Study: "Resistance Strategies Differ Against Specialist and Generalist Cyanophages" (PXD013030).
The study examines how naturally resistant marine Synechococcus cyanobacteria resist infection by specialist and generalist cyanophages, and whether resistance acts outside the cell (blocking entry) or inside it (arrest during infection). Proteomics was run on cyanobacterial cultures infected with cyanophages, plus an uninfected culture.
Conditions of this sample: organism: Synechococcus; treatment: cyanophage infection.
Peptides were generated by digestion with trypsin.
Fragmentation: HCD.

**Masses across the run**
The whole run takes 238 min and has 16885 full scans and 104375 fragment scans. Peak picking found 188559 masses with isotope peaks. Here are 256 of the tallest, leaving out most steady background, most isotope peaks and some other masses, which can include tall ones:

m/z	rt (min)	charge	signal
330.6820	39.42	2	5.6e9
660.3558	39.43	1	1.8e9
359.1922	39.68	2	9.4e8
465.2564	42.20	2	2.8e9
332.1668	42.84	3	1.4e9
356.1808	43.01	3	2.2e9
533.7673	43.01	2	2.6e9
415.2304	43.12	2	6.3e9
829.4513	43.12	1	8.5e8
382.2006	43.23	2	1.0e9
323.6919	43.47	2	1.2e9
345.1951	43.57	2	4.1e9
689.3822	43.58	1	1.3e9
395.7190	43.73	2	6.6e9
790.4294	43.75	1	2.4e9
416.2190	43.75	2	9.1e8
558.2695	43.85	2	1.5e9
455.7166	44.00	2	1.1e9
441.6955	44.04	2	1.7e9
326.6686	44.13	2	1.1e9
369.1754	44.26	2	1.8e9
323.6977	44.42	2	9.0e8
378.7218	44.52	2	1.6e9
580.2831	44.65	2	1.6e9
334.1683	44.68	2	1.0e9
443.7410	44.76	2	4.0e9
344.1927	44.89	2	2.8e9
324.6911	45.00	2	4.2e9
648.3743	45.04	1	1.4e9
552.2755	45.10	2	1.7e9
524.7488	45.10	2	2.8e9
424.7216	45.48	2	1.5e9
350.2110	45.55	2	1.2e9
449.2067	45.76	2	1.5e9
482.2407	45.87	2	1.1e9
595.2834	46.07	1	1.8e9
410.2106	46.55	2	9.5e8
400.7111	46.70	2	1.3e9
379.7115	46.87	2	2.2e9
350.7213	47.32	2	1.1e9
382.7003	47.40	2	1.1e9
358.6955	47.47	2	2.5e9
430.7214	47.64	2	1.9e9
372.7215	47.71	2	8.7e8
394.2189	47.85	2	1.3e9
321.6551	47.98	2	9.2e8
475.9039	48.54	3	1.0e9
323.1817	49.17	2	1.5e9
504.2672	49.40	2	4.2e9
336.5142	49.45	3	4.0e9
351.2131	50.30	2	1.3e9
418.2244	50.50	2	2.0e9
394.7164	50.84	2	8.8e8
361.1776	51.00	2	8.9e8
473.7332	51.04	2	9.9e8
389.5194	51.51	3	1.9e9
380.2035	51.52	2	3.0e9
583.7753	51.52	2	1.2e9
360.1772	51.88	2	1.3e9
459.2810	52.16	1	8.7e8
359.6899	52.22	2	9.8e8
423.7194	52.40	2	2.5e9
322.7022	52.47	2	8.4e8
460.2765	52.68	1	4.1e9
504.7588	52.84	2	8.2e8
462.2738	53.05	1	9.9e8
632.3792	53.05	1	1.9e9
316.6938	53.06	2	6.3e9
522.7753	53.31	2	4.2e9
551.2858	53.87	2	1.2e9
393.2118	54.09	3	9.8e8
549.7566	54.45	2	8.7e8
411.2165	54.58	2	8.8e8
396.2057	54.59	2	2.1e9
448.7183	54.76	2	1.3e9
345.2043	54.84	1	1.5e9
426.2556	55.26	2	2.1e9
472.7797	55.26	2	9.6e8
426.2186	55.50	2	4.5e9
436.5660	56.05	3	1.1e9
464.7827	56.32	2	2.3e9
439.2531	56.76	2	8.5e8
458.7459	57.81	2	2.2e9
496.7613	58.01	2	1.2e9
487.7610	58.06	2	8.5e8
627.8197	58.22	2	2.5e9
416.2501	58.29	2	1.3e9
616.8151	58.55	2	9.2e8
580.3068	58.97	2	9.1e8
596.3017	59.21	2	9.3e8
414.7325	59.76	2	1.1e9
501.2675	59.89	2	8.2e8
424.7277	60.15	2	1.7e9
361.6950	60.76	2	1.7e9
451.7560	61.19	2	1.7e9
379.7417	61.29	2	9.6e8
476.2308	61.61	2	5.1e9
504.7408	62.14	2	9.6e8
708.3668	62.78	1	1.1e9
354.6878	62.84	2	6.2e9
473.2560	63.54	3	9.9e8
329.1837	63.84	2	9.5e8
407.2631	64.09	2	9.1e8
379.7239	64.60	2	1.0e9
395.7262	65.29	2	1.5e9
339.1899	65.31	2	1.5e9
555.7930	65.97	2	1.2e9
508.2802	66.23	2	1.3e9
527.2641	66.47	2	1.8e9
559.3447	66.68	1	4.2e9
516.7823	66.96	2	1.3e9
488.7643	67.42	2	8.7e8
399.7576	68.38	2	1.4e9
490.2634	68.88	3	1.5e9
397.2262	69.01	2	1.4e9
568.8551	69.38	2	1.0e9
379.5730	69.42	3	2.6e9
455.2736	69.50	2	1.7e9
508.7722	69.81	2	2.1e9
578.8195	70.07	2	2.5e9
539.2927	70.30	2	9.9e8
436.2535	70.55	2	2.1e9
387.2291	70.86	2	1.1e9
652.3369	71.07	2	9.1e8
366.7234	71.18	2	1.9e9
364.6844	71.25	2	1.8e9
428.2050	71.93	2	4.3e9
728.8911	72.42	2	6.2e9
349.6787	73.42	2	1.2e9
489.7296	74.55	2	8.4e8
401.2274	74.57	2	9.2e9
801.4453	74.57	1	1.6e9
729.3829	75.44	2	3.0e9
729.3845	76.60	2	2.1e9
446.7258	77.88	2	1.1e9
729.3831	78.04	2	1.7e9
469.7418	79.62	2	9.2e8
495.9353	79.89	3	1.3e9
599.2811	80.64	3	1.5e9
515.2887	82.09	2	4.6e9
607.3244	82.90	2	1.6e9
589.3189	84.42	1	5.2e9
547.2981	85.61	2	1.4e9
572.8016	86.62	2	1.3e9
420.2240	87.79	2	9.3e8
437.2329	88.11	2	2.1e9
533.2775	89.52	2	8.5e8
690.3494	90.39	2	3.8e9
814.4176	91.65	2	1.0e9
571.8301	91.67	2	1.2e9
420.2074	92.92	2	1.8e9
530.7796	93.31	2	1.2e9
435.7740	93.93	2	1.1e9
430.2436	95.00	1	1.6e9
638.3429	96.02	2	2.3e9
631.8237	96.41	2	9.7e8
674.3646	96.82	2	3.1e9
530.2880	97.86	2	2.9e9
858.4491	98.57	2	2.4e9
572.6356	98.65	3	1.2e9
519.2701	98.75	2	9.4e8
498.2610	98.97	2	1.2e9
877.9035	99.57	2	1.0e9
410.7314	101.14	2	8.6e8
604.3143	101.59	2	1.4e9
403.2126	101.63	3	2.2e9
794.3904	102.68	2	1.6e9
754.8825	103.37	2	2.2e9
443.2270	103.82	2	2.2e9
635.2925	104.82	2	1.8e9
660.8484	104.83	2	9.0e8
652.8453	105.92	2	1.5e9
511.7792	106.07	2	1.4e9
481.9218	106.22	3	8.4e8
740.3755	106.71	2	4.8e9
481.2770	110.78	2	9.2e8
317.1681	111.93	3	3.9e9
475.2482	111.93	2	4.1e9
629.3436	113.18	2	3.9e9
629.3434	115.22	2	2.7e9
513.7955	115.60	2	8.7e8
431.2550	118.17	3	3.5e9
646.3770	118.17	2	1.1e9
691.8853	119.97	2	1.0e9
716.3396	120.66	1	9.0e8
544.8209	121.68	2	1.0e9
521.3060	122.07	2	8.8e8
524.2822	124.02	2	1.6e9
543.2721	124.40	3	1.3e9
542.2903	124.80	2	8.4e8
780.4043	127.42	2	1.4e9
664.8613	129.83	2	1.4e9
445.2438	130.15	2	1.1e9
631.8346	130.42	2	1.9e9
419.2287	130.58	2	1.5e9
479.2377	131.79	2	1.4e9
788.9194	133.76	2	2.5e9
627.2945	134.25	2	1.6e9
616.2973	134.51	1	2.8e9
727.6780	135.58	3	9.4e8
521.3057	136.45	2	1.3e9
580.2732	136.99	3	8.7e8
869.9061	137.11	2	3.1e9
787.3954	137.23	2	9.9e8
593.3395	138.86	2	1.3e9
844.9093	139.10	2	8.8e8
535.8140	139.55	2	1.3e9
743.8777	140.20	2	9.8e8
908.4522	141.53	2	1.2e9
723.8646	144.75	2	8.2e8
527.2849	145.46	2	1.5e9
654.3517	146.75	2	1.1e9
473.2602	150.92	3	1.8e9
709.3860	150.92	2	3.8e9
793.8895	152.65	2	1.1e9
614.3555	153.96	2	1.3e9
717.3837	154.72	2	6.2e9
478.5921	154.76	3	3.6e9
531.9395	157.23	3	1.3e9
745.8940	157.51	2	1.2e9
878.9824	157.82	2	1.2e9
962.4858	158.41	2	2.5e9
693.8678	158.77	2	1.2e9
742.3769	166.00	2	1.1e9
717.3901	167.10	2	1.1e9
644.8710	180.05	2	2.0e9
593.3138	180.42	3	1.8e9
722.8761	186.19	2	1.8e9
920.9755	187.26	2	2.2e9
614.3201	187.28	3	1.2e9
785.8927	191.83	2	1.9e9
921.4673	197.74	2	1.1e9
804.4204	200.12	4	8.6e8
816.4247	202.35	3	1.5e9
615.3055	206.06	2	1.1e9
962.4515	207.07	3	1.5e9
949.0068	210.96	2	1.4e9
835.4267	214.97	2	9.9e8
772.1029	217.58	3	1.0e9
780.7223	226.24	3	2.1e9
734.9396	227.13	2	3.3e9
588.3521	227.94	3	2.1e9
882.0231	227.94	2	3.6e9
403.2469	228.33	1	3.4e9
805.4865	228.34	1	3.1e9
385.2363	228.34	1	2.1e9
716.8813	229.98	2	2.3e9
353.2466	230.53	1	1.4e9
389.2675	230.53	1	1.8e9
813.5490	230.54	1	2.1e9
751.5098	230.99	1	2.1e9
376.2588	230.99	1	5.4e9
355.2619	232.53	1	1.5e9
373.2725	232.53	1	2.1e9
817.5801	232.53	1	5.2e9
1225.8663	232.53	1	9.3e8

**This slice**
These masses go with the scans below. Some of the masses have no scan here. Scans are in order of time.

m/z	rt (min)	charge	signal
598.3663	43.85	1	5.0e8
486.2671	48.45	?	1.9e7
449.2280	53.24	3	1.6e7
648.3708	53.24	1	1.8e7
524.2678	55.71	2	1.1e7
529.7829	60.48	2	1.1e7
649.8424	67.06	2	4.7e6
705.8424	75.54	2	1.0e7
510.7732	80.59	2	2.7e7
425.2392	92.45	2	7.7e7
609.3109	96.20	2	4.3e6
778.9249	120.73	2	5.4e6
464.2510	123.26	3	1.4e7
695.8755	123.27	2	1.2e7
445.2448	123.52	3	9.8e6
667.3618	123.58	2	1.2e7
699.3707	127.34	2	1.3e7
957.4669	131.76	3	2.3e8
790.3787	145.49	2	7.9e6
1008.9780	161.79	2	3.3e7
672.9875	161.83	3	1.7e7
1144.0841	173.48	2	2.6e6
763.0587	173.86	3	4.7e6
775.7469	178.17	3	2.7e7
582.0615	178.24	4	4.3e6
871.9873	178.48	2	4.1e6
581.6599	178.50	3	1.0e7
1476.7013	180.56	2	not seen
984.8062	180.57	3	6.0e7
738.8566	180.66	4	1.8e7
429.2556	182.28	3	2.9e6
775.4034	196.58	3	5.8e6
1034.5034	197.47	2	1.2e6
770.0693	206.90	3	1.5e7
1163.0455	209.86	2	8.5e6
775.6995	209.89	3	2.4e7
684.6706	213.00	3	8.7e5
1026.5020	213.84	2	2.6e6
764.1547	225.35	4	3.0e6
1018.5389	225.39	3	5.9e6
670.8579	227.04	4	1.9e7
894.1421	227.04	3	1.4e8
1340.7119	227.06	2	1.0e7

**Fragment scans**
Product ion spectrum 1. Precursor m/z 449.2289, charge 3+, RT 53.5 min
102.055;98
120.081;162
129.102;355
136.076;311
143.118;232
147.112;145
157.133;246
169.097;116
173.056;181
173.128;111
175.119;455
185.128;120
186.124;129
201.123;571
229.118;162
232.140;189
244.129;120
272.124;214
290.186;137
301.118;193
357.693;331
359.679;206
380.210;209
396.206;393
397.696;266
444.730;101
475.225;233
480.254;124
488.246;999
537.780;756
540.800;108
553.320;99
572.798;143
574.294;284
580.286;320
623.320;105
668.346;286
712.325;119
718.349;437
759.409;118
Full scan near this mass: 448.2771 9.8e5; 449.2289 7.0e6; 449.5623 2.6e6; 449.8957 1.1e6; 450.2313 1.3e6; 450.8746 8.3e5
Possible identities: no confident match

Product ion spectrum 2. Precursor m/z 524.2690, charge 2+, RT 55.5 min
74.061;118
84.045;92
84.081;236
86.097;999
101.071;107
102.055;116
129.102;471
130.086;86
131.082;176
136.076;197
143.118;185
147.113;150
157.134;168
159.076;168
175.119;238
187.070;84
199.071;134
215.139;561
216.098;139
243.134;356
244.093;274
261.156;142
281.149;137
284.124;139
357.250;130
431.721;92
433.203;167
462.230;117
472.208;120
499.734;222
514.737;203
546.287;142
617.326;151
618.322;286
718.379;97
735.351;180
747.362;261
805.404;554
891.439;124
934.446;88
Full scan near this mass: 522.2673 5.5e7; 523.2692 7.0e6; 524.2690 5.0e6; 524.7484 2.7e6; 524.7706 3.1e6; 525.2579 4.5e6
Possible identities:
* LESTALGDGGK, near certain
Marked peaks: 147.113 is y1 | 261.156 is y3 | 433.203 is y5 | 546.287 is y6 | 617.326 is y7 | 718.379 is y8 | 805.404 is y9 | 934.446 is y10 | 243.134 is b2 | 129.102 is y1-H2O | 130.086 is y1-NH3 | 215.139 is a2 | 74.061 is imm T | 84.045 is imm E-H2O | 84.081 is imm K-NH3 | 86.097 is imm L/I | 102.055 is imm E

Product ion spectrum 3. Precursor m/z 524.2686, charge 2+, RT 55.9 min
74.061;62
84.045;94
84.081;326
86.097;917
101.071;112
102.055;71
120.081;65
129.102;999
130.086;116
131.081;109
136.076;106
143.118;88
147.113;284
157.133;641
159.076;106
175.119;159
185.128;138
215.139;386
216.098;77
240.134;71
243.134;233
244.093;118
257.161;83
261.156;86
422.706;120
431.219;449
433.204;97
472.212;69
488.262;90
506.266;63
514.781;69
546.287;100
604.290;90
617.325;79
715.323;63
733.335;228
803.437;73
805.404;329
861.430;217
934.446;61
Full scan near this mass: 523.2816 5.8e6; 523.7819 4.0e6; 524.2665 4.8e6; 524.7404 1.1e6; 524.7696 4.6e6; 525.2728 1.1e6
Same precursor as scan 2 and at about the same time. The peaks in common include scan 2's b2, y1, y3, y5, y6, y7, y9 and y10.
Possible identities:
* LESTALGDGGK, near certain
Marked peaks: 147.113 is y1 | 261.156 is y3 | 433.204 is y5 | 546.287 is y6 | 617.325 is y7 | 805.404 is y9 | 934.446 is y10 | 243.134 is b2 | 129.102 is y1-H2O | 130.086 is y1-NH3 | 215.139 is a2 | 157.133 is int AL-CO | 185.128 is int AL | 74.061 is imm T | 84.045 is imm E-H2O | 84.081 is imm K-NH3 | 86.097 is imm L/I | 102.055 is imm E

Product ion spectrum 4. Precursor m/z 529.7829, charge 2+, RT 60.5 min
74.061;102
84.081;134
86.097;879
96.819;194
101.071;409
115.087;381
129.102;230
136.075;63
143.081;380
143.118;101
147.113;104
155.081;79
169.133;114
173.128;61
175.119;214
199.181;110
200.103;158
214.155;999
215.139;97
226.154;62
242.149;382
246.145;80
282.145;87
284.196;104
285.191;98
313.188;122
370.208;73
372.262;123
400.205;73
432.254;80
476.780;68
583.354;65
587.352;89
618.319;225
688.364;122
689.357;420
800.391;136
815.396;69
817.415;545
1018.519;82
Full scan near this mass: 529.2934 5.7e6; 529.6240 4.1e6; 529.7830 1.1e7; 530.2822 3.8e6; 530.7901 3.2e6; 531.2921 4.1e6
Possible identities:
* (+57.02)-ALQAGESGLR, likely
Marked peaks: 175.119 is y1 | 432.254 is y4 | 618.319 is y6 | 689.357 is y7 | 817.415 is y8 | 242.149 is b2 | 370.208 is b3 | 800.391 is y8-NH3 | 400.205 is y8-H2O²⁺ | 101.071 is a1 | 214.155 is a2 | 200.103 is int QA | 313.188 is int LQA | 86.097 is imm L/I

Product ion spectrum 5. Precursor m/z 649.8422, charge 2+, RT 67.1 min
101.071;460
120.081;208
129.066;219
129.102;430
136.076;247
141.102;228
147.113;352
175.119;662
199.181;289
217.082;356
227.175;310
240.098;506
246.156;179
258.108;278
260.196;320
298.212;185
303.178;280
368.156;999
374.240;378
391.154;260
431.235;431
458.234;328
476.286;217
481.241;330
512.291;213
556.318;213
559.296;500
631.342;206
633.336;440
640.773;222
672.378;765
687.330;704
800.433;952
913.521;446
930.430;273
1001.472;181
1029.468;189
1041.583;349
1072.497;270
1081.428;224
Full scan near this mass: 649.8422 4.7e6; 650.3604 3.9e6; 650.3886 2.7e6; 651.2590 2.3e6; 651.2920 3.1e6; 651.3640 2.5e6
Possible identities:
* EQQLQLQQQR, near certain
Marked peaks: 175.119 is y1 | 303.178 is y2 | 431.235 is y3 | 559.296 is y4 | 672.378 is y5 | 800.433 is y6 | 913.521 is y7 | 1041.583 is y8 | 258.108 is b2 | 240.098 is b2-H2O | 368.156 is b3-H2O | 481.241 is b4-H2O | 101.071 is imm Q

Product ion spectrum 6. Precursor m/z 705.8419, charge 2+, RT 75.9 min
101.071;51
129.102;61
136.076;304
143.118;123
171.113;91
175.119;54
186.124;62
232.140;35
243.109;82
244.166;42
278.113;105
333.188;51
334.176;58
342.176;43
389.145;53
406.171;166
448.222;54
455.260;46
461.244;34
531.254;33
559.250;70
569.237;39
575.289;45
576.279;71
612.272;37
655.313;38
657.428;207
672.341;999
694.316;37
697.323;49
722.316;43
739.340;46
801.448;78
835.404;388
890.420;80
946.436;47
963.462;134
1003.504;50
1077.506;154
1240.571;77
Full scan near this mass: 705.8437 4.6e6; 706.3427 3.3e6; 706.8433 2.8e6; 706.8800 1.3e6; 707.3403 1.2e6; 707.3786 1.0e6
Possible identities:
* AVYNQYPNGATGR, near certain
Marked peaks: 175.119 is y1 | 232.140 is y2 | 333.188 is y3 | 461.244 is y5 | 575.289 is y6 | 672.341 is y7 | 835.404 is y8 | 963.462 is y9 | 1077.506 is y10 | 1240.571 is y11 | 171.113 is b2 | 334.176 is b3 | 448.222 is b4 | 576.279 is b5 | 739.340 is b6 | 655.313 is y7-NH3 | 946.436 is y9-NH3 | 612.272 is y11-NH3²⁺ | 559.250 is b5-NH3 | 722.316 is b6-NH3 | 143.118 is a2 | 697.323 is p-NH3²⁺ | 243.109 is int NQ | 278.113 is int YN | 406.171 is int YNQ | 569.237 is int YNQY | 101.071 is imm Q | 136.076 is imm Y

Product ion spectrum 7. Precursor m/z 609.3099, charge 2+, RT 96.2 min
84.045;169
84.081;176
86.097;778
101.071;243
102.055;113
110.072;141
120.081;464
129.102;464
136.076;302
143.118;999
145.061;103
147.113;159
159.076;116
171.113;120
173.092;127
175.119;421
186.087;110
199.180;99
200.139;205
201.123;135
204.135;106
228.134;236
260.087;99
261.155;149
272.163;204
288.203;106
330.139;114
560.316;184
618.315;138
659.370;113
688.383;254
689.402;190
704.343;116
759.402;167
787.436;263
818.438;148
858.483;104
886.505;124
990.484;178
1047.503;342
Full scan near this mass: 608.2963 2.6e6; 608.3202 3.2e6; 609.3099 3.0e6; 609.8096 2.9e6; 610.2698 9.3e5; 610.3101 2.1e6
Possible identities:
* (+57.02)-LGGDSINITDR, toss-up
* LGGD(+57.02)SINITDR, long shot
Too few site-determining ions to place the modification firmly.
Marked peaks, assuming the first: 175.119 is y1 | 618.315 is y5 | 818.438 is y7 | 990.484 is y9 | 1047.503 is y10 | 171.113 is b1 | 228.134 is b2 | 143.118 is a1 | 200.139 is a2 | 201.123 is int SI | 260.087 is int GDS | 86.097 is imm L/I

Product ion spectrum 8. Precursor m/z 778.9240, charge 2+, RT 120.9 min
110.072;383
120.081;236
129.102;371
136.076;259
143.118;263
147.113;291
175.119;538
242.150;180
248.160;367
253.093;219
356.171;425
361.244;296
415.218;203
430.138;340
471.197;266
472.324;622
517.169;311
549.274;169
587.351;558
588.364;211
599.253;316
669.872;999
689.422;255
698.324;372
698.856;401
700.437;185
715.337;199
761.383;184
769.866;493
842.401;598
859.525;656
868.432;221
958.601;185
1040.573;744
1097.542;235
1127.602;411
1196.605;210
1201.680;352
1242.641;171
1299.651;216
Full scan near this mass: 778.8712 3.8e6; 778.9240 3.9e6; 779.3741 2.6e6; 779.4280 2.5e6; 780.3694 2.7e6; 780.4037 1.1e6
Possible identities:
* AFHDQVGITGAVLTK, near certain
Marked peaks: 147.113 is y1 | 248.160 is y2 | 361.244 is y3 | 588.364 is y6 | 689.422 is y7 | 859.525 is y9 | 958.601 is y10 | 1201.680 is y12 | 669.872 is y13²⁺ | 356.171 is b3 | 471.197 is b4 | 599.253 is b5 | 698.324 is b6 | 868.432 is b8 | 1097.542 is b11 | 549.274 is b11²⁺ | 1196.605 is b12 | 129.102 is y1-H2O | 253.093 is int HD | 110.072 is imm H | 120.081 is imm F

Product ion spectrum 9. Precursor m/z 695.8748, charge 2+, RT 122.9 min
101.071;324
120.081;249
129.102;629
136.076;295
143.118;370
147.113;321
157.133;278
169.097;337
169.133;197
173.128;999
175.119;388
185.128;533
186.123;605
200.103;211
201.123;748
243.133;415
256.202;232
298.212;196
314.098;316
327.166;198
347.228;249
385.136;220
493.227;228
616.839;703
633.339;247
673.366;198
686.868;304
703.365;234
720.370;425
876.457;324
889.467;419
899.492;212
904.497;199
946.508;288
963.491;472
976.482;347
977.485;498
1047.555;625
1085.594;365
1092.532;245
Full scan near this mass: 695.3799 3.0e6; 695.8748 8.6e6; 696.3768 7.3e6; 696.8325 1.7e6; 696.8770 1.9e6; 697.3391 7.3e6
Possible identities:
* ALLESGVSPM(+15.99)TLR picked at isotope +1, very likely
Marked peaks: 175.119 is y1 | 633.339 is y5 | 720.370 is y6 | 876.457 is y8 | 963.491 is y9 | 1092.532 is y10 | 185.128 is b2 | 298.212 is b3 | 899.492 is y9-CH4SO | 157.133 is a2

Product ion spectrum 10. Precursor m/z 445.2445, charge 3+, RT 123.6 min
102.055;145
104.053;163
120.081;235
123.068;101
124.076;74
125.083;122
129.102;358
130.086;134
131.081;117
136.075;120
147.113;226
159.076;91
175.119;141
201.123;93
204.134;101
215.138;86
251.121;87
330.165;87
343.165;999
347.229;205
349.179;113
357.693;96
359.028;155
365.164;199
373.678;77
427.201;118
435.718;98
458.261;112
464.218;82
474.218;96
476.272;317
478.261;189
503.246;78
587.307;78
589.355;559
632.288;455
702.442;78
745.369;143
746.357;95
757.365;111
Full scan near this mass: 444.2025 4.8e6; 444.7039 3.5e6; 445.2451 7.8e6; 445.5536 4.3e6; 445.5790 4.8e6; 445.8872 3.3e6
Possible identities:
* SAKTDEILESLK, near certain
Marked peaks: 147.113 is y1 | 347.229 is y3 | 476.272 is y4 | 589.355 is y5 | 702.442 is y6 | 159.076 is b2 | 503.246 is b5 | 632.288 is b6 | 745.369 is b7 | 129.102 is y1-H2O | 130.086 is y1-NH3 | 458.261 is y4-H2O | 131.081 is a2 | 330.165 is int LES | 474.218 is int KTDE | 102.055 is imm E

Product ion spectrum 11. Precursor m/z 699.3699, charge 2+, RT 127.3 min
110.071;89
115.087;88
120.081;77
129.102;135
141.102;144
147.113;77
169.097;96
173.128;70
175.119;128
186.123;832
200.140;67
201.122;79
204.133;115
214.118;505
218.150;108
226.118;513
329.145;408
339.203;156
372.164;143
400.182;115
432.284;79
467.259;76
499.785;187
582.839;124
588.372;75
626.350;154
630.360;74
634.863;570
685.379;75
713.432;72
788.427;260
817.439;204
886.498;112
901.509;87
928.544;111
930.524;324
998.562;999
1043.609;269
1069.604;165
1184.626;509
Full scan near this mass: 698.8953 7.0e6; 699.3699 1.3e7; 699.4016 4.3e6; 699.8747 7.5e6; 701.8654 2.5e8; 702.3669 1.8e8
Possible identities:
* NVDAPLSAEAAAIR, near certain
Marked peaks: 175.119 is y1 | 630.360 is y6 | 788.427 is y8 | 901.509 is y9 | 998.562 is y10 | 499.785 is y10²⁺ | 1069.604 is y11 | 1184.626 is y12 | 214.118 is b2 | 329.145 is b3 | 400.182 is b4 | 186.123 is a2 | 141.102 is int AP-CO | 169.097 is int AP | 173.128 is int LS-CO | 201.122 is int LS

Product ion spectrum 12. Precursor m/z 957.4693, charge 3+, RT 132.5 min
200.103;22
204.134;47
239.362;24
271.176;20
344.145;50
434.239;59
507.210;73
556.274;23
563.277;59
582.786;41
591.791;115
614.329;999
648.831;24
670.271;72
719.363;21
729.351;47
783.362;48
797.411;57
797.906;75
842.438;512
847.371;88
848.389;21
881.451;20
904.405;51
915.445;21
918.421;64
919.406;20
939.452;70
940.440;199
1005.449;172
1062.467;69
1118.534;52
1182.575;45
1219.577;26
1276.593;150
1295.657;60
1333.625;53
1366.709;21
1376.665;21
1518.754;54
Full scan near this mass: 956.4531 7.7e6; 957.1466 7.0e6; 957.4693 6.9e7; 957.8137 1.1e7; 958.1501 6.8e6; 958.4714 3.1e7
Possible identities:
* EQAK(+58.01)PIADSNAIAQVGTISAGNDEEVGK, long shot
Marked peaks: 204.134 is y2 | 847.371 is y8 | 918.421 is y9 | 1005.449 is y10 | 1118.534 is y11 | 1219.577 is y12 | 1276.593 is y13 | 648.831 is b12²⁺ | 797.906 is b15²⁺

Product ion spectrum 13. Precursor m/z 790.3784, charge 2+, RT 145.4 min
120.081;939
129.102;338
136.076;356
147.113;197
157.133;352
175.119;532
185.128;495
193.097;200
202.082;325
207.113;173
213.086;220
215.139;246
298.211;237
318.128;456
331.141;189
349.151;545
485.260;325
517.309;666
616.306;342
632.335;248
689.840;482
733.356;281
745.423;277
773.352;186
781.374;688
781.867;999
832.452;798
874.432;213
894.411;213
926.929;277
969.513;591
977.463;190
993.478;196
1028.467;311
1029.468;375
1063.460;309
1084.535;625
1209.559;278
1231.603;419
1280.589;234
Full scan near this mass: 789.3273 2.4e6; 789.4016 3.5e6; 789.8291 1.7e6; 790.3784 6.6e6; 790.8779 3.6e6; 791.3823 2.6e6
Possible identities:
* NSFFDHSLDAASIR, near certain
Marked peaks: 175.119 is y1 | 517.309 is y5 | 632.335 is y6 | 745.423 is y7 | 832.452 is y8 | 969.513 is y9 | 485.260 is y9²⁺ | 1084.535 is y10 | 1231.603 is y11 | 616.306 is y11²⁺ | 689.840 is y12²⁺ | 733.356 is y13²⁺ | 202.082 is b2 | 349.151 is b3 | 331.141 is b3-H2O | 781.374 is p-H2O²⁺ | 781.867 is p-NH3²⁺ | 120.081 is imm F

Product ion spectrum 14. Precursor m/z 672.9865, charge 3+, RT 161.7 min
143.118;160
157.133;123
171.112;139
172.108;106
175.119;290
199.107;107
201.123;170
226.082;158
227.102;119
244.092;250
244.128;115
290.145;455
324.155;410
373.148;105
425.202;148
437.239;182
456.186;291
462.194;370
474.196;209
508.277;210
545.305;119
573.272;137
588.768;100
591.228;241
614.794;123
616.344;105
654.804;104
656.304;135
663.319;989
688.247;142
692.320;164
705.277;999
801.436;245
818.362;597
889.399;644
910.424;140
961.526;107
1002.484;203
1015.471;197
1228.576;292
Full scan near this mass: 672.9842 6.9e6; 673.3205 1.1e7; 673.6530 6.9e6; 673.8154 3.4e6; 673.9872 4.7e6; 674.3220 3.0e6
Possible identities:
* ENFTVTPPEIALNEGDDR, near certain
Marked peaks: 175.119 is y1 | 290.145 is y2 | 462.194 is y4 | 705.277 is y6 | 818.362 is y7 | 889.399 is y8 | 1002.484 is y9 | 1228.576 is y11 | 614.794 is y11²⁺ | 663.319 is y12²⁺ | 244.092 is b2 | 692.320 is b6 | 1015.471 is b9 | 688.247 is y6-NH3 | 654.804 is y12-NH3²⁺ | 226.082 is b2-H2O | 373.148 is b3-H2O | 474.196 is b4-H2O | 171.112 is int TP-CO | 199.107 is int TP | 201.123 is int TV | 227.102 is int PE | 324.155 is int PPE | 425.202 is int TPPE | 437.239 is int PPEI | 508.277 is int PPEIA

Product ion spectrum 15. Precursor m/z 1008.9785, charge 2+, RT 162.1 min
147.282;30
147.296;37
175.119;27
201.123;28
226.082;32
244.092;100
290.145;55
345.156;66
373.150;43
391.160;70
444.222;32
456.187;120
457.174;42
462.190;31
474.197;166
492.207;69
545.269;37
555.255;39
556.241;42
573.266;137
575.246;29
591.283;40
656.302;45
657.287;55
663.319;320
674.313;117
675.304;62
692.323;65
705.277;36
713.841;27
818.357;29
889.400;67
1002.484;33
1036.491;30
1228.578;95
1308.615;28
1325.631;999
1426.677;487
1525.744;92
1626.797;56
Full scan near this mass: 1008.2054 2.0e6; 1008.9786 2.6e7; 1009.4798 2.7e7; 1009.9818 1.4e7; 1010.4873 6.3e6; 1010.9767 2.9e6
Same neutral mass as scan 14, at another charge and at about the same time. The peaks in common include scan 14's y2, y4, y6, y7, y8, y9, y11 and y12²⁺.
Possible identities:
* ENFTVTPPEIALNEGDDR, near certain
Marked peaks: 175.119 is y1 | 290.145 is y2 | 462.190 is y4 | 705.277 is y6 | 818.357 is y7 | 889.400 is y8 | 1002.484 is y9 | 1228.578 is y11 | 1325.631 is y12 | 663.319 is y12²⁺ | 1426.677 is y13 | 713.841 is y13²⁺ | 1525.744 is y14 | 1626.797 is y15 | 244.092 is b2 | 391.160 is b3 | 492.207 is b4 | 692.323 is b6 | 1308.615 is y12-NH3 | 226.082 is b2-H2O | 373.150 is b3-H2O | 474.197 is b4-H2O | 573.266 is b5-H2O | 674.313 is b6-H2O | 675.304 is b6-NH3 | 201.123 is int TV

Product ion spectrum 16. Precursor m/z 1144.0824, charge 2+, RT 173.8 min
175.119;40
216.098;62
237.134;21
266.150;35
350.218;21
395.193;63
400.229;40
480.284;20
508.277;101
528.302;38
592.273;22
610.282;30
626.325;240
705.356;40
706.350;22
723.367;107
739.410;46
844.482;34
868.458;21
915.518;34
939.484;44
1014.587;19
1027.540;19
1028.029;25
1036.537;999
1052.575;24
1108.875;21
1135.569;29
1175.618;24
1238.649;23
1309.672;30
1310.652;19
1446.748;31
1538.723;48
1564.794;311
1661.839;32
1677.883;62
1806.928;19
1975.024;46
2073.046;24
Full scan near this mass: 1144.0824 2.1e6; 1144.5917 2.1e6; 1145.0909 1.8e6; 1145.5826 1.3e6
Possible identities:
* SQPPAELPSAQELAEIPEGPAR, near certain
Marked peaks: 175.119 is y1 | 400.229 is y4 | 626.325 is y6 | 739.410 is y7 | 868.458 is y8 | 939.484 is y9 | 1052.575 is y10 | 1309.672 is y12 | 1564.794 is y15 | 1677.883 is y16 | 1806.928 is y17 | 1975.024 is y19 | 1036.537 is y20²⁺ | 216.098 is b2 | 610.282 is b6 | 723.367 is b7 | 1661.839 is b16 | 1027.540 is y20-H2O²⁺ | 1028.029 is y20-NH3²⁺ | 592.273 is b6-H2O | 705.356 is b7-H2O | 1135.569 is p-NH3²⁺ | 266.150 is int PPA | 395.193 is int PPAE | 508.277 is int PPAEL

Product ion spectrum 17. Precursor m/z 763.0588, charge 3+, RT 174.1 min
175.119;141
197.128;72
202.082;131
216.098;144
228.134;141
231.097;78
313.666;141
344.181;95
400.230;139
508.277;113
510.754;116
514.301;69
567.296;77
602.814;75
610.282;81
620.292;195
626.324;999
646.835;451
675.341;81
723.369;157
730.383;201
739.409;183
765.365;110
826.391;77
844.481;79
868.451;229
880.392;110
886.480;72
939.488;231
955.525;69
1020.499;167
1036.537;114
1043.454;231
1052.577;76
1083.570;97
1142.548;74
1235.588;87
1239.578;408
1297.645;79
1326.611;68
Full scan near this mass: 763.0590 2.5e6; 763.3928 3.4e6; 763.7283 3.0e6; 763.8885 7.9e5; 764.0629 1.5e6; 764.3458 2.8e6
The same neutral mass as scan 16, at another charge and at about the same time. Recurring here: scan 16's y1, y4, y6, y7, y8, y9, y10 and y20²⁺.
Possible identities:
* SQPPAELPSAQELAEIPEGPAR, very likely
Marked peaks: 175.119 is y1 | 400.230 is y4 | 626.324 is y6 | 313.666 is y6²⁺ | 739.409 is y7 | 868.451 is y8 | 939.488 is y9 | 1052.577 is y10 | 1036.537 is y20²⁺ | 216.098 is b2 | 610.282 is b6 | 723.369 is b7 | 1235.588 is b12 | 508.277 is int PPAEL

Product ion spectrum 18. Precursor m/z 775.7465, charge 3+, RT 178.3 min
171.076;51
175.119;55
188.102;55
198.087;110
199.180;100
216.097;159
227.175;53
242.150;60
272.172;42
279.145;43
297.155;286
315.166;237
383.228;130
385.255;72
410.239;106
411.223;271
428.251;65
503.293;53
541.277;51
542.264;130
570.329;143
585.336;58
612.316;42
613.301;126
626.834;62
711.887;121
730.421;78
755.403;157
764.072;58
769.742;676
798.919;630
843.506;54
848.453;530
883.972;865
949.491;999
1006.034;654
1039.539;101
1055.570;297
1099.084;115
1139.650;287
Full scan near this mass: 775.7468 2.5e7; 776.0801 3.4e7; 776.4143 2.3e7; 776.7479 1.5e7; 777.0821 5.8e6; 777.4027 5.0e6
Possible identities:
* QSVIMAVSSGLGRPEVEAELPR, near certain
Marked peaks: 175.119 is y1 | 272.172 is y2 | 385.255 is y3 | 585.336 is y5 | 1039.539 is y9 | 626.834 is y11²⁺ | 711.887 is y13²⁺ | 755.403 is y14²⁺ | 798.919 is y15²⁺ | 848.453 is y16²⁺ | 883.972 is y17²⁺ | 949.491 is y18²⁺ | 1006.034 is y19²⁺ | 1055.570 is y20²⁺ | 1099.084 is y21²⁺ | 216.097 is b2 | 315.166 is b3 | 428.251 is b4 | 198.087 is b2-H2O | 297.155 is b3-H2O | 410.239 is b4-H2O | 411.223 is b4-NH3 | 541.277 is b5-H2O | 542.264 is b5-NH3 | 612.316 is b6-H2O | 613.301 is b6-NH3 | 188.102 is a2 | 769.742 is p-H2O³⁺

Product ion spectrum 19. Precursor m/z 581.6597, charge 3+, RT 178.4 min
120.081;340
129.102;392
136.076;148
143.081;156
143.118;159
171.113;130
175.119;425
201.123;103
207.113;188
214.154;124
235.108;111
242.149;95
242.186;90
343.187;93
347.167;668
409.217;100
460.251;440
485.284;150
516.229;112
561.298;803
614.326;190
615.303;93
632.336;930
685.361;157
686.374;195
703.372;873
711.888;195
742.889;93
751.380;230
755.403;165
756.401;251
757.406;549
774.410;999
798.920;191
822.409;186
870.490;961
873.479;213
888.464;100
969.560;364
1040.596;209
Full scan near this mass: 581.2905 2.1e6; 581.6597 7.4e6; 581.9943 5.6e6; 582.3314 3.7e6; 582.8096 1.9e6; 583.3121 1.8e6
Possible identities:
* LKITDDALVAAATLGDR, near certain
Marked peaks: 175.119 is y1 | 347.167 is y3 | 460.251 is y4 | 561.298 is y5 | 632.336 is y6 | 703.372 is y7 | 774.410 is y8 | 873.479 is y9 | 242.186 is b2 | 686.374 is b6 | 757.406 is b7 | 870.490 is b8 | 969.560 is b9 | 485.284 is b9²⁺ | 1040.596 is b10 | 614.326 is y6-H2O | 615.303 is y6-NH3 | 685.361 is y7-H2O | 343.187 is y7-H2O²⁺ | 756.401 is y8-H2O | 742.889 is y15-NH3²⁺ | 143.081 is int AA | 143.118 is int VA-CO | 171.113 is int VA | 242.149 is int VAA

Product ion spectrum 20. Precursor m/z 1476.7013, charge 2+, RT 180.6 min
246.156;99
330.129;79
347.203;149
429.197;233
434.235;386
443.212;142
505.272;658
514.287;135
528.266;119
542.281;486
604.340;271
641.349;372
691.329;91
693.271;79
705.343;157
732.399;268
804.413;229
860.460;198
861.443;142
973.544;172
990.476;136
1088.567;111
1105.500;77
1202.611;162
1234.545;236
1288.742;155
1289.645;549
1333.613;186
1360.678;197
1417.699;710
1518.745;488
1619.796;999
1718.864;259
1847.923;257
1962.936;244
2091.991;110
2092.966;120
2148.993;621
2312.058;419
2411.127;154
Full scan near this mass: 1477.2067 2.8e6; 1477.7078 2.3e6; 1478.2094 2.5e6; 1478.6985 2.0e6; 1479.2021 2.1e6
Possible identities:
* VAEEIVYGEDEVTTGASNDLQQVASTAR, near certain
Marked peaks: 246.156 is y2 | 347.203 is y3 | 434.235 is y4 | 505.272 is y5 | 604.340 is y6 | 732.399 is y7 | 860.460 is y8 | 973.544 is y9 | 1088.567 is y10 | 1202.611 is y11 | 1289.645 is y12 | 1360.678 is y13 | 1417.699 is y14 | 1518.745 is y15 | 1619.796 is y16 | 1718.864 is y17 | 1962.936 is y19 | 2091.991 is y20 | 2148.993 is y21 | 2312.058 is y22 | 2411.127 is y23 | 429.197 is b4 | 542.281 is b5 | 641.349 is b6 | 804.413 is b7 | 990.476 is b9 | 1105.500 is b10 | 1234.545 is b11 | 1333.613 is b12 | 2092.966 is b20 | 514.287 is a5 | 330.129 is int AEE | 443.212 is int AEEI

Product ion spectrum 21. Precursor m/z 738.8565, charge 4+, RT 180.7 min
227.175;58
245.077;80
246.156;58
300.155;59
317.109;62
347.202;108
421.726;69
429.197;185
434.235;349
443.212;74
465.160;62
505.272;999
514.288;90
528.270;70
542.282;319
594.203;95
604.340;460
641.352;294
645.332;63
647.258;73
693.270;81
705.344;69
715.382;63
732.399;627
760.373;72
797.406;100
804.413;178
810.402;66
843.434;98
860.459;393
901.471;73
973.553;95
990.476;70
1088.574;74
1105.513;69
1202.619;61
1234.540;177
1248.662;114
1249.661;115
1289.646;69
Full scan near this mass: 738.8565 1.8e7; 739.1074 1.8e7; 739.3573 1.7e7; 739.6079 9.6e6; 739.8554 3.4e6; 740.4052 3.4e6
Same neutral mass as scan 20, in a different charge state and at about the same time. The peaks in common include that scan's y5, y6, y7, y8, y9, y10, y11 and y12.
Possible identities:
* VAEEIVYGEDEVTTGASNDLQQVASTAR, near certain
Marked peaks: 246.156 is y2 | 347.202 is y3 | 434.235 is y4 | 505.272 is y5 | 604.340 is y6 | 732.399 is y7 | 860.459 is y8 | 973.553 is y9 | 1088.574 is y10 | 1202.619 is y11 | 1289.646 is y12 | 645.332 is y12²⁺ | 810.402 is y16²⁺ | 300.155 is b3 | 429.197 is b4 | 542.282 is b5 | 641.352 is b6 | 804.413 is b7 | 990.476 is b9 | 1105.513 is b10 | 1234.540 is b11 | 421.726 is y8-H2O²⁺ | 843.434 is b8-H2O | 514.288 is a5 | 245.077 is int ED | 317.109 is int SND | 443.212 is int AEEI | 465.160 is int YGED

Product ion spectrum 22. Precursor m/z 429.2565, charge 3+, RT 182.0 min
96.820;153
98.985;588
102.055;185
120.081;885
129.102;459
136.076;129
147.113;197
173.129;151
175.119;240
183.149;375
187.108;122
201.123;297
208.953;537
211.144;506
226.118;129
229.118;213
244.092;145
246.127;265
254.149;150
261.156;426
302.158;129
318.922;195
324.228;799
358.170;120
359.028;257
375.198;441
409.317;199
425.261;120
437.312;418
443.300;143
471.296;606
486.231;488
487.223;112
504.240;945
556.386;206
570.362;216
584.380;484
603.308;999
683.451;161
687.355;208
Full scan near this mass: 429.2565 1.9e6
Possible identities:
* LPILFVVENNK, near certain
Marked peaks: 147.113 is y1 | 261.156 is y2 | 375.198 is y3 | 504.240 is y4 | 603.308 is y5 | 302.158 is y5²⁺ | 211.144 is b2 | 324.228 is b3 | 437.312 is b4 | 584.380 is b5 | 683.451 is b6 | 129.102 is y1-H2O | 358.170 is y3-NH3 | 486.231 is y4-H2O | 183.149 is a2 | 409.317 is a4 | 556.386 is a5 | 201.123 is int VE-CO | 229.118 is int VE | 244.092 is int EN | 471.296 is int PILF | 570.362 is int PILFV | 102.055 is imm E | 120.081 is imm F

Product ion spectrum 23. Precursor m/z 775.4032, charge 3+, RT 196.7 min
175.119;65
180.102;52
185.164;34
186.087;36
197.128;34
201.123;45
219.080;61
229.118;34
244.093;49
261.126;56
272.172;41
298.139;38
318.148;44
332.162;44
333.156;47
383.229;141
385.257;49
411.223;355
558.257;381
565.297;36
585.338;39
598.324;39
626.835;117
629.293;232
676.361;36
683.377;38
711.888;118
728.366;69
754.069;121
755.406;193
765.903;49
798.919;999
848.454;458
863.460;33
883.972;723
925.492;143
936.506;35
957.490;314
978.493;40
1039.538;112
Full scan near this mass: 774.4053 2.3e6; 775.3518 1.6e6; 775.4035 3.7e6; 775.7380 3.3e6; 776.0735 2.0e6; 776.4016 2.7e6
Relative to scan 18, the neutral mass is about 1.03 Da lighter. Recurring here: scan 18's y5, y9, y11²⁺, y13²⁺, y14²⁺, y15²⁺, y16²⁺ and y17²⁺.
Possible identities:
* (-17.03)-QSVIM(+15.99)AVSSGLGRPEVEAELPR, near certain
Marked peaks: 175.119 is y1 | 272.172 is y2 | 385.257 is y3 | 585.338 is y5 | 1039.538 is y9 | 598.324 is y10²⁺ | 626.835 is y11²⁺ | 683.377 is y12²⁺ | 711.888 is y13²⁺ | 755.406 is y14²⁺ | 798.919 is y15²⁺ | 848.454 is y16²⁺ | 883.972 is y17²⁺ | 957.490 is y18²⁺ | 676.361 is y19³⁺ | 298.139 is b3 | 411.223 is b4 | 558.257 is b5 | 629.293 is b6 | 728.366 is b7 | 925.492 is y18-CH4SO²⁺ | 565.297 is b6-CH4SO | 383.229 is a4 | 754.069 is p-CH4SO³⁺ | 201.123 is int EV-CO | 219.080 is int M(+15.99)A | 229.118 is int EV | 261.126 is int IM(+15.99) | 318.148 is int M(+15.99)AV | 332.162 is int IM(+15.99)A

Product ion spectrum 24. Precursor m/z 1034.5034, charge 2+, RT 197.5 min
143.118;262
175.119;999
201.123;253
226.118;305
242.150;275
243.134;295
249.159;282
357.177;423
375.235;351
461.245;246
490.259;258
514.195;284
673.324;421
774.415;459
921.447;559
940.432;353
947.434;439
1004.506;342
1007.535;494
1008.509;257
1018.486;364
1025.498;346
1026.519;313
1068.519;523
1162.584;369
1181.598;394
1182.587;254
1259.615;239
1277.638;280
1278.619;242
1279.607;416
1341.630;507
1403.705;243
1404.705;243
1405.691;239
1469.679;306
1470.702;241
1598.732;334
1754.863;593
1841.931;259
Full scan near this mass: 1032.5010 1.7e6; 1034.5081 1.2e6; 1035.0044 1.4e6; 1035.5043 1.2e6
Possible identities:
* IDAGLEQC(+57.02)LFM(+15.99)GNLDSLR, very likely
Marked peaks: 175.119 is y1 | 375.235 is y3 | 490.259 is y4 | 774.415 is y7 | 921.447 is y8 | 1068.519 is y9 | 1181.598 is y10 | 1341.630 is y11 | 1469.679 is y12 | 1598.732 is y13 | 357.177 is b4 | 1277.638 is y11-CH4SO | 1405.691 is y12-CH4SO | 201.123 is a2 | 1025.498 is p-H2O²⁺ | 242.150 is int AGL | 243.134 is int LE

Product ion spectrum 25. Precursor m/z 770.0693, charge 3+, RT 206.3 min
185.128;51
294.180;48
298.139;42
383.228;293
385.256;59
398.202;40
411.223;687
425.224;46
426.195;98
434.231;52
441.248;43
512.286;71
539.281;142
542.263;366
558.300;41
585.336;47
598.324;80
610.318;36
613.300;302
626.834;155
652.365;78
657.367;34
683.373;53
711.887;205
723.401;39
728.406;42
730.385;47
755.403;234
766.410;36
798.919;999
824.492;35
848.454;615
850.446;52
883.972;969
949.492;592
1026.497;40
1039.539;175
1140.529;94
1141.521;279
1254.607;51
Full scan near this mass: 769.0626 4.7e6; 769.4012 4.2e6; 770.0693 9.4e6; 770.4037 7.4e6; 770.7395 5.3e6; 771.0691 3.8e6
Relative to scan 23, this peptide measures about 16.00 Da lighter. Shared peaks include scan 23's y10²⁺, y11²⁺, y12²⁺, y13²⁺, y14²⁺, y15²⁺, y16²⁺ and y17²⁺. Moved by the same mass, divided by the ion's charge: that scan's b5 to 542.263, b6 to 613.300, y18²⁺ to 949.492.
Possible identities:
* (-17.03)-QSVIMAVSSGLGRPEVEAELPR, near certain
Marked peaks: 385.256 is y3 | 585.336 is y5 | 1039.539 is y9 | 598.324 is y10²⁺ | 626.834 is y11²⁺ | 683.373 is y12²⁺ | 711.887 is y13²⁺ | 755.403 is y14²⁺ | 798.919 is y15²⁺ | 848.454 is y16²⁺ | 883.972 is y17²⁺ | 949.492 is y18²⁺ | 298.139 is b3 | 411.223 is b4 | 542.263 is b5 | 613.300 is b6 | 383.228 is a4

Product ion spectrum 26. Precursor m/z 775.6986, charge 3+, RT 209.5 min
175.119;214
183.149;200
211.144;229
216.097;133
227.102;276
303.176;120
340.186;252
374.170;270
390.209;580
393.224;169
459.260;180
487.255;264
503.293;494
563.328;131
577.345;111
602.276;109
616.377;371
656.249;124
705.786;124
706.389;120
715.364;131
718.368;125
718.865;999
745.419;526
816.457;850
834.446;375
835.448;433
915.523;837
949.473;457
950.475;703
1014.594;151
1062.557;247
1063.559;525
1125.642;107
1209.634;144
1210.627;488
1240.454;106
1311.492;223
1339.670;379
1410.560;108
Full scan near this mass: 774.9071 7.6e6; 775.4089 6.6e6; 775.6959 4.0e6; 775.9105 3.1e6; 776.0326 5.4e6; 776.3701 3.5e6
Possible identities:
* NSTEYDQSAEDAVVAELISQR, near certain
Marked peaks: 175.119 is y1 | 303.176 is y2 | 390.209 is y3 | 503.293 is y4 | 616.377 is y5 | 745.419 is y6 | 816.457 is y7 | 915.523 is y8 | 1014.594 is y9 | 1240.454 is b11 | 1311.492 is b12 | 1410.560 is b13
Probable second peptide in the scan: LPEFLDGAEAIAFR, 2+, precursor 774.91. Ions: 211.144 is b2 | 340.186 is b3 | 393.224 is y3 | 487.255 is b4 | 577.345 is y5 | 706.389 is y6 | 715.364 is b6 | 834.446 is y8 | 949.473 is y9 | 1062.557 is y10

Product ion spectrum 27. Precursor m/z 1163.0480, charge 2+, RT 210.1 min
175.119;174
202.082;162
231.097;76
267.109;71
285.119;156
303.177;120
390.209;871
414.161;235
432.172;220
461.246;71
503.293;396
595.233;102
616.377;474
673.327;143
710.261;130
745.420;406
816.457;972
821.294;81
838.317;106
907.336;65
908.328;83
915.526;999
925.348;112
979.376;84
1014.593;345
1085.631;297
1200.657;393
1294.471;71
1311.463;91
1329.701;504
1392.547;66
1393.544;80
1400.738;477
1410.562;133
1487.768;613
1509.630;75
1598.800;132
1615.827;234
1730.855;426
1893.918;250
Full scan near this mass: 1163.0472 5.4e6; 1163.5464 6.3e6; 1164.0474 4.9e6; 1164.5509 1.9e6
Same neutral mass as scan 26, in a different charge state. Recurring here: that scan's y2, y3, y4, y5, y6, y7, y8 and y9.
Possible identities:
* NSTEYDQSAEDAVVAELISQR, near certain
Marked peaks: 175.119 is y1 | 303.177 is y2 | 390.209 is y3 | 503.293 is y4 | 616.377 is y5 | 745.420 is y6 | 816.457 is y7 | 915.526 is y8 | 1014.593 is y9 | 1085.631 is y10 | 1200.657 is y11 | 1329.701 is y12 | 1400.738 is y13 | 1487.768 is y14 | 1615.827 is y15 | 1730.855 is y16 | 1893.918 is y17 | 202.082 is b2 | 432.172 is b4 | 595.233 is b5 | 710.261 is b6 | 838.317 is b7 | 925.348 is b8 | 1410.562 is b13 | 1509.630 is b14 | 1598.800 is y15-NH3 | 285.119 is b3-H2O | 414.161 is b4-H2O | 821.294 is b7-NH3 | 907.336 is b8-H2O | 908.328 is b8-NH3 | 1294.471 is b12-NH3 | 1392.547 is b13-H2O | 1393.544 is b13-NH3 | 231.097 is int TE

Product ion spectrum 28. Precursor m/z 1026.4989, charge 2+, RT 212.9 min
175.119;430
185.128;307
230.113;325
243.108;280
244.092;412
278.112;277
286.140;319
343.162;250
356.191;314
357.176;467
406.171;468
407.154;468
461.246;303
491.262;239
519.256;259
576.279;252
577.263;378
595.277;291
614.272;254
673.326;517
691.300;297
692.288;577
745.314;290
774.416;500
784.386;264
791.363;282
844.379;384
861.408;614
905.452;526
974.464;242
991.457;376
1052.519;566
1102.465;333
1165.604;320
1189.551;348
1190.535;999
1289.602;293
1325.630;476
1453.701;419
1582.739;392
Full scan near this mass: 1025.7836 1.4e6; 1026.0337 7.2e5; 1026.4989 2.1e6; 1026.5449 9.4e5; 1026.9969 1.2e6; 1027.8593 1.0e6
Compared with scan 24, the neutral mass is about 16.01 Da lighter. The peaks in common include that scan's b4, y1 and y7. Moved by the same mass: scan 24's y8 to 905.452, y9 to 1052.519, y10 to 1165.604, y11 to 1325.630, y12 to 1453.701.
Possible identities:
* IDAGLEQC(+57.02)LFMGNLDSLR, near certain
Marked peaks: 175.119 is y1 | 774.416 is y7 | 905.452 is y8 | 1052.519 is y9 | 1165.604 is y10 | 1325.630 is y11 | 1453.701 is y12 | 1582.739 is y13 | 357.176 is b4 | 244.092 is int DAG | 343.162 is int NLD

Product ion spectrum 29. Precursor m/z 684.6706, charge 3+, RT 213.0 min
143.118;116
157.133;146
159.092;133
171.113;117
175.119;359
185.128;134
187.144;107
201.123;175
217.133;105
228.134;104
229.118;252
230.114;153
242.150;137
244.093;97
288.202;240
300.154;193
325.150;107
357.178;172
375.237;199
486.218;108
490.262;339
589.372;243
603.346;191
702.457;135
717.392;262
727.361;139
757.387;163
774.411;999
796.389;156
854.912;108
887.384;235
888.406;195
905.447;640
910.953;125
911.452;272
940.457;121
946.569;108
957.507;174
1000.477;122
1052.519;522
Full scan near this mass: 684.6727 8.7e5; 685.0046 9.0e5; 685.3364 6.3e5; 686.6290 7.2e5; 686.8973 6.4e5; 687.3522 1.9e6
Same neutral mass as scan 28, at another charge and at about the same time. Shared peaks include scan 28's b4, y1, y7, y8 and y9.
Possible identities:
* IDAGLEQC(+57.02)LFMGNLDSLR, near certain
Marked peaks: 175.119 is y1 | 288.202 is y2 | 375.237 is y3 | 490.262 is y4 | 603.346 is y5 | 717.392 is y6 | 774.411 is y7 | 905.447 is y8 | 1052.519 is y9 | 229.118 is b2 | 300.154 is b3 | 357.178 is b4 | 727.361 is b7 | 887.384 is b8 | 1000.477 is b9 | 757.387 is y7-NH3 | 201.123 is a2 | 143.118 is int GL-CO | 171.113 is int GL | 228.134 is int NL | 242.150 is int AGL | 244.093 is int DAG

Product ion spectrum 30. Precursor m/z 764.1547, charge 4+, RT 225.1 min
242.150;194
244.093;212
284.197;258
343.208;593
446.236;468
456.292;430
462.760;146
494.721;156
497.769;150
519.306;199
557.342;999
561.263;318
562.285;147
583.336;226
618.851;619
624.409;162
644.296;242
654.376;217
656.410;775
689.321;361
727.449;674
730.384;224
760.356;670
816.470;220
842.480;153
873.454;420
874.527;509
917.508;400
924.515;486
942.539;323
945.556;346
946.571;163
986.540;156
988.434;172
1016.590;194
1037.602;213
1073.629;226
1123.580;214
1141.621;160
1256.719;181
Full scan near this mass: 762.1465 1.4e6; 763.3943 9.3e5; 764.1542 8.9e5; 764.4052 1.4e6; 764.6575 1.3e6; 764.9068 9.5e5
Possible identities:
* LAVLQVNDALQAAAEGTEGEGAAFAVTLPAR, very likely
Marked peaks: 343.208 is y3 | 456.292 is y4 | 557.342 is y5 | 656.410 is y6 | 727.449 is y7 | 945.556 is y9 | 1016.590 is y10 | 284.197 is b3 | 624.409 is b6 | 924.515 is b9 | 1037.602 is b10 | 242.150 is int LQ | 244.093 is int GEG

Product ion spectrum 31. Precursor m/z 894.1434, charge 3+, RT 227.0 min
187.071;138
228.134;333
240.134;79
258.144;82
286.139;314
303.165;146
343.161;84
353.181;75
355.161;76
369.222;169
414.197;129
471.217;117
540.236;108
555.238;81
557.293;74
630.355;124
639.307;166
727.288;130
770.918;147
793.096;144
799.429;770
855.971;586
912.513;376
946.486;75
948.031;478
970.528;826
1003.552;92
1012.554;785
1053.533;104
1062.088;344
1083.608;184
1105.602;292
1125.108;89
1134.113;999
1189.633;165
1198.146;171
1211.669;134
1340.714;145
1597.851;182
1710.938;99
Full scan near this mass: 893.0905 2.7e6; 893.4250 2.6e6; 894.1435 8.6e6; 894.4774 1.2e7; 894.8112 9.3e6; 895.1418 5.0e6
Possible identities:
* ADVQGSVEAILGSLEQLPKDEVQVR, near certain
Marked peaks: 630.355 is y5 | 970.528 is y8 | 1083.608 is y9 | 1211.669 is y10 | 770.918 is y13²⁺ | 1597.851 is y14 | 799.429 is y14²⁺ | 1710.938 is y15 | 855.971 is y15²⁺ | 912.513 is y16²⁺ | 948.031 is y17²⁺ | 1012.554 is y18²⁺ | 1062.088 is y19²⁺ | 1105.602 is y20²⁺ | 1134.113 is y21²⁺ | 1198.146 is y22²⁺ | 187.071 is b2 | 286.139 is b3 | 414.197 is b4 | 471.217 is b5 | 1340.714 is b14 | 1003.552 is y18-H2O²⁺ | 1125.108 is y21-H2O²⁺ | 1189.633 is y22-NH3²⁺ | 540.236 is b6-H2O | 639.307 is b7-H2O | 258.144 is a3 | 228.134 is int VQ | 343.161 is int DVQ

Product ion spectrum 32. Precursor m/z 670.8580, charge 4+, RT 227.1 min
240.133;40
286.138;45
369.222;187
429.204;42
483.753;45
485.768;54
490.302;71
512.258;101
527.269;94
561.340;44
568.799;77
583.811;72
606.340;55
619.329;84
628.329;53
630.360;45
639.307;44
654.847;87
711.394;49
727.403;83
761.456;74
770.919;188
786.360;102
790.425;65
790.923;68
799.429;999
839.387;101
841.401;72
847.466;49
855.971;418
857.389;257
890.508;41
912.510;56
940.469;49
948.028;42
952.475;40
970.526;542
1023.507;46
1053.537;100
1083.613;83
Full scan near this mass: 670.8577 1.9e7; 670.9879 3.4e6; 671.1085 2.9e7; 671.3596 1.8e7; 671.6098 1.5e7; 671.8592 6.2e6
Same neutral mass as scan 31, at another charge and at about the same time. The peaks in common include that scan's y5, y8, y9, y13²⁺, y14²⁺, y15²⁺, y16²⁺ and y17²⁺.
Possible identities:
* ADVQGSVEAILGSLEQLPKDEVQVR, very likely
Marked peaks: 630.360 is y5 | 970.526 is y8 | 485.768 is y8²⁺ | 1083.613 is y9 | 606.340 is y10²⁺ | 727.403 is y12²⁺ | 770.919 is y13²⁺ | 799.429 is y14²⁺ | 855.971 is y15²⁺ | 912.510 is y16²⁺ | 948.028 is y17²⁺ | 286.138 is b3 | 786.360 is b8 | 857.389 is b9 | 790.425 is y14-H2O²⁺ | 790.923 is y14-NH3²⁺ | 847.466 is y15-NH3²⁺ | 639.307 is b7-H2O | 839.387 is b9-H2O | 952.475 is b10-H2O

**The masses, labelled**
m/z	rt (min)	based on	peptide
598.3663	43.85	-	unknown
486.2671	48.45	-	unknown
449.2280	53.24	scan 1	unknown
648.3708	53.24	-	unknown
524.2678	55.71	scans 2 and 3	LESTALGDGGK
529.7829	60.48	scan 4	(+57.02)-ALQAGESGLR (uncertain)
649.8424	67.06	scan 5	EQQLQLQQQR
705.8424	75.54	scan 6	AVYNQYPNGATGR
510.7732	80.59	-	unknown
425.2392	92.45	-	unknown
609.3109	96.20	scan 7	(+57.02)-LGGDSINITDR (uncertain)
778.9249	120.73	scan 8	AFHDQVGITGAVLTK
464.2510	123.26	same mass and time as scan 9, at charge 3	ALLESGVSPM(+15.99)TLR picked at isotope +1
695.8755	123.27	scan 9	ALLESGVSPM(+15.99)TLR picked at isotope +1
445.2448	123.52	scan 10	SAKTDEILESLK
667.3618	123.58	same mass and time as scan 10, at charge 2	SAKTDEILESLK
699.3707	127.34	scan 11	NVDAPLSAEAAAIR
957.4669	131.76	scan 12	EQAK(+58.01)PIADSNAIAQVGTISAGNDEEVGK (only a guess)
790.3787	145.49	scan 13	NSFFDHSLDAASIR
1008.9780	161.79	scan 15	ENFTVTPPEIALNEGDDR
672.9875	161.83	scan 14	ENFTVTPPEIALNEGDDR
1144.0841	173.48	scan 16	SQPPAELPSAQELAEIPEGPAR
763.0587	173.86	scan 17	SQPPAELPSAQELAEIPEGPAR
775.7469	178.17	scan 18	QSVIMAVSSGLGRPEVEAELPR
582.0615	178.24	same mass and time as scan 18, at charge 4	QSVIMAVSSGLGRPEVEAELPR
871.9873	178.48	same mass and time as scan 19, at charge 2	LKITDDALVAAATLGDR
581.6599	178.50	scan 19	LKITDDALVAAATLGDR
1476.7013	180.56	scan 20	VAEEIVYGEDEVTTGASNDLQQVASTAR
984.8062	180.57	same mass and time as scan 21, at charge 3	VAEEIVYGEDEVTTGASNDLQQVASTAR
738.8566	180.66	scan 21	VAEEIVYGEDEVTTGASNDLQQVASTAR
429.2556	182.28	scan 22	LPILFVVENNK
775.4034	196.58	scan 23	(-17.03)-QSVIM(+15.99)AVSSGLGRPEVEAELPR
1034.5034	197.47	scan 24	IDAGLEQC(+57.02)LFM(+15.99)GNLDSLR
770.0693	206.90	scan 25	(-17.03)-QSVIMAVSSGLGRPEVEAELPR
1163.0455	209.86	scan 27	NSTEYDQSAEDAVVAELISQR
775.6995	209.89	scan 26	NSTEYDQSAEDAVVAELISQR
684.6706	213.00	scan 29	IDAGLEQC(+57.02)LFMGNLDSLR
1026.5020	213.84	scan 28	IDAGLEQC(+57.02)LFMGNLDSLR
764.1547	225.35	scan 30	LAVLQVNDALQAAAEGTEGEGAAFAVTLPAR
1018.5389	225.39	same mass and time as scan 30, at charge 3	LAVLQVNDALQAAAEGTEGEGAAFAVTLPAR
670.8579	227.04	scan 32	ADVQGSVEAILGSLEQLPKDEVQVR
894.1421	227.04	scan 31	ADVQGSVEAILGSLEQLPKDEVQVR
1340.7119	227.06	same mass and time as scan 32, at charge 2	ADVQGSVEAILGSLEQLPKDEVQVR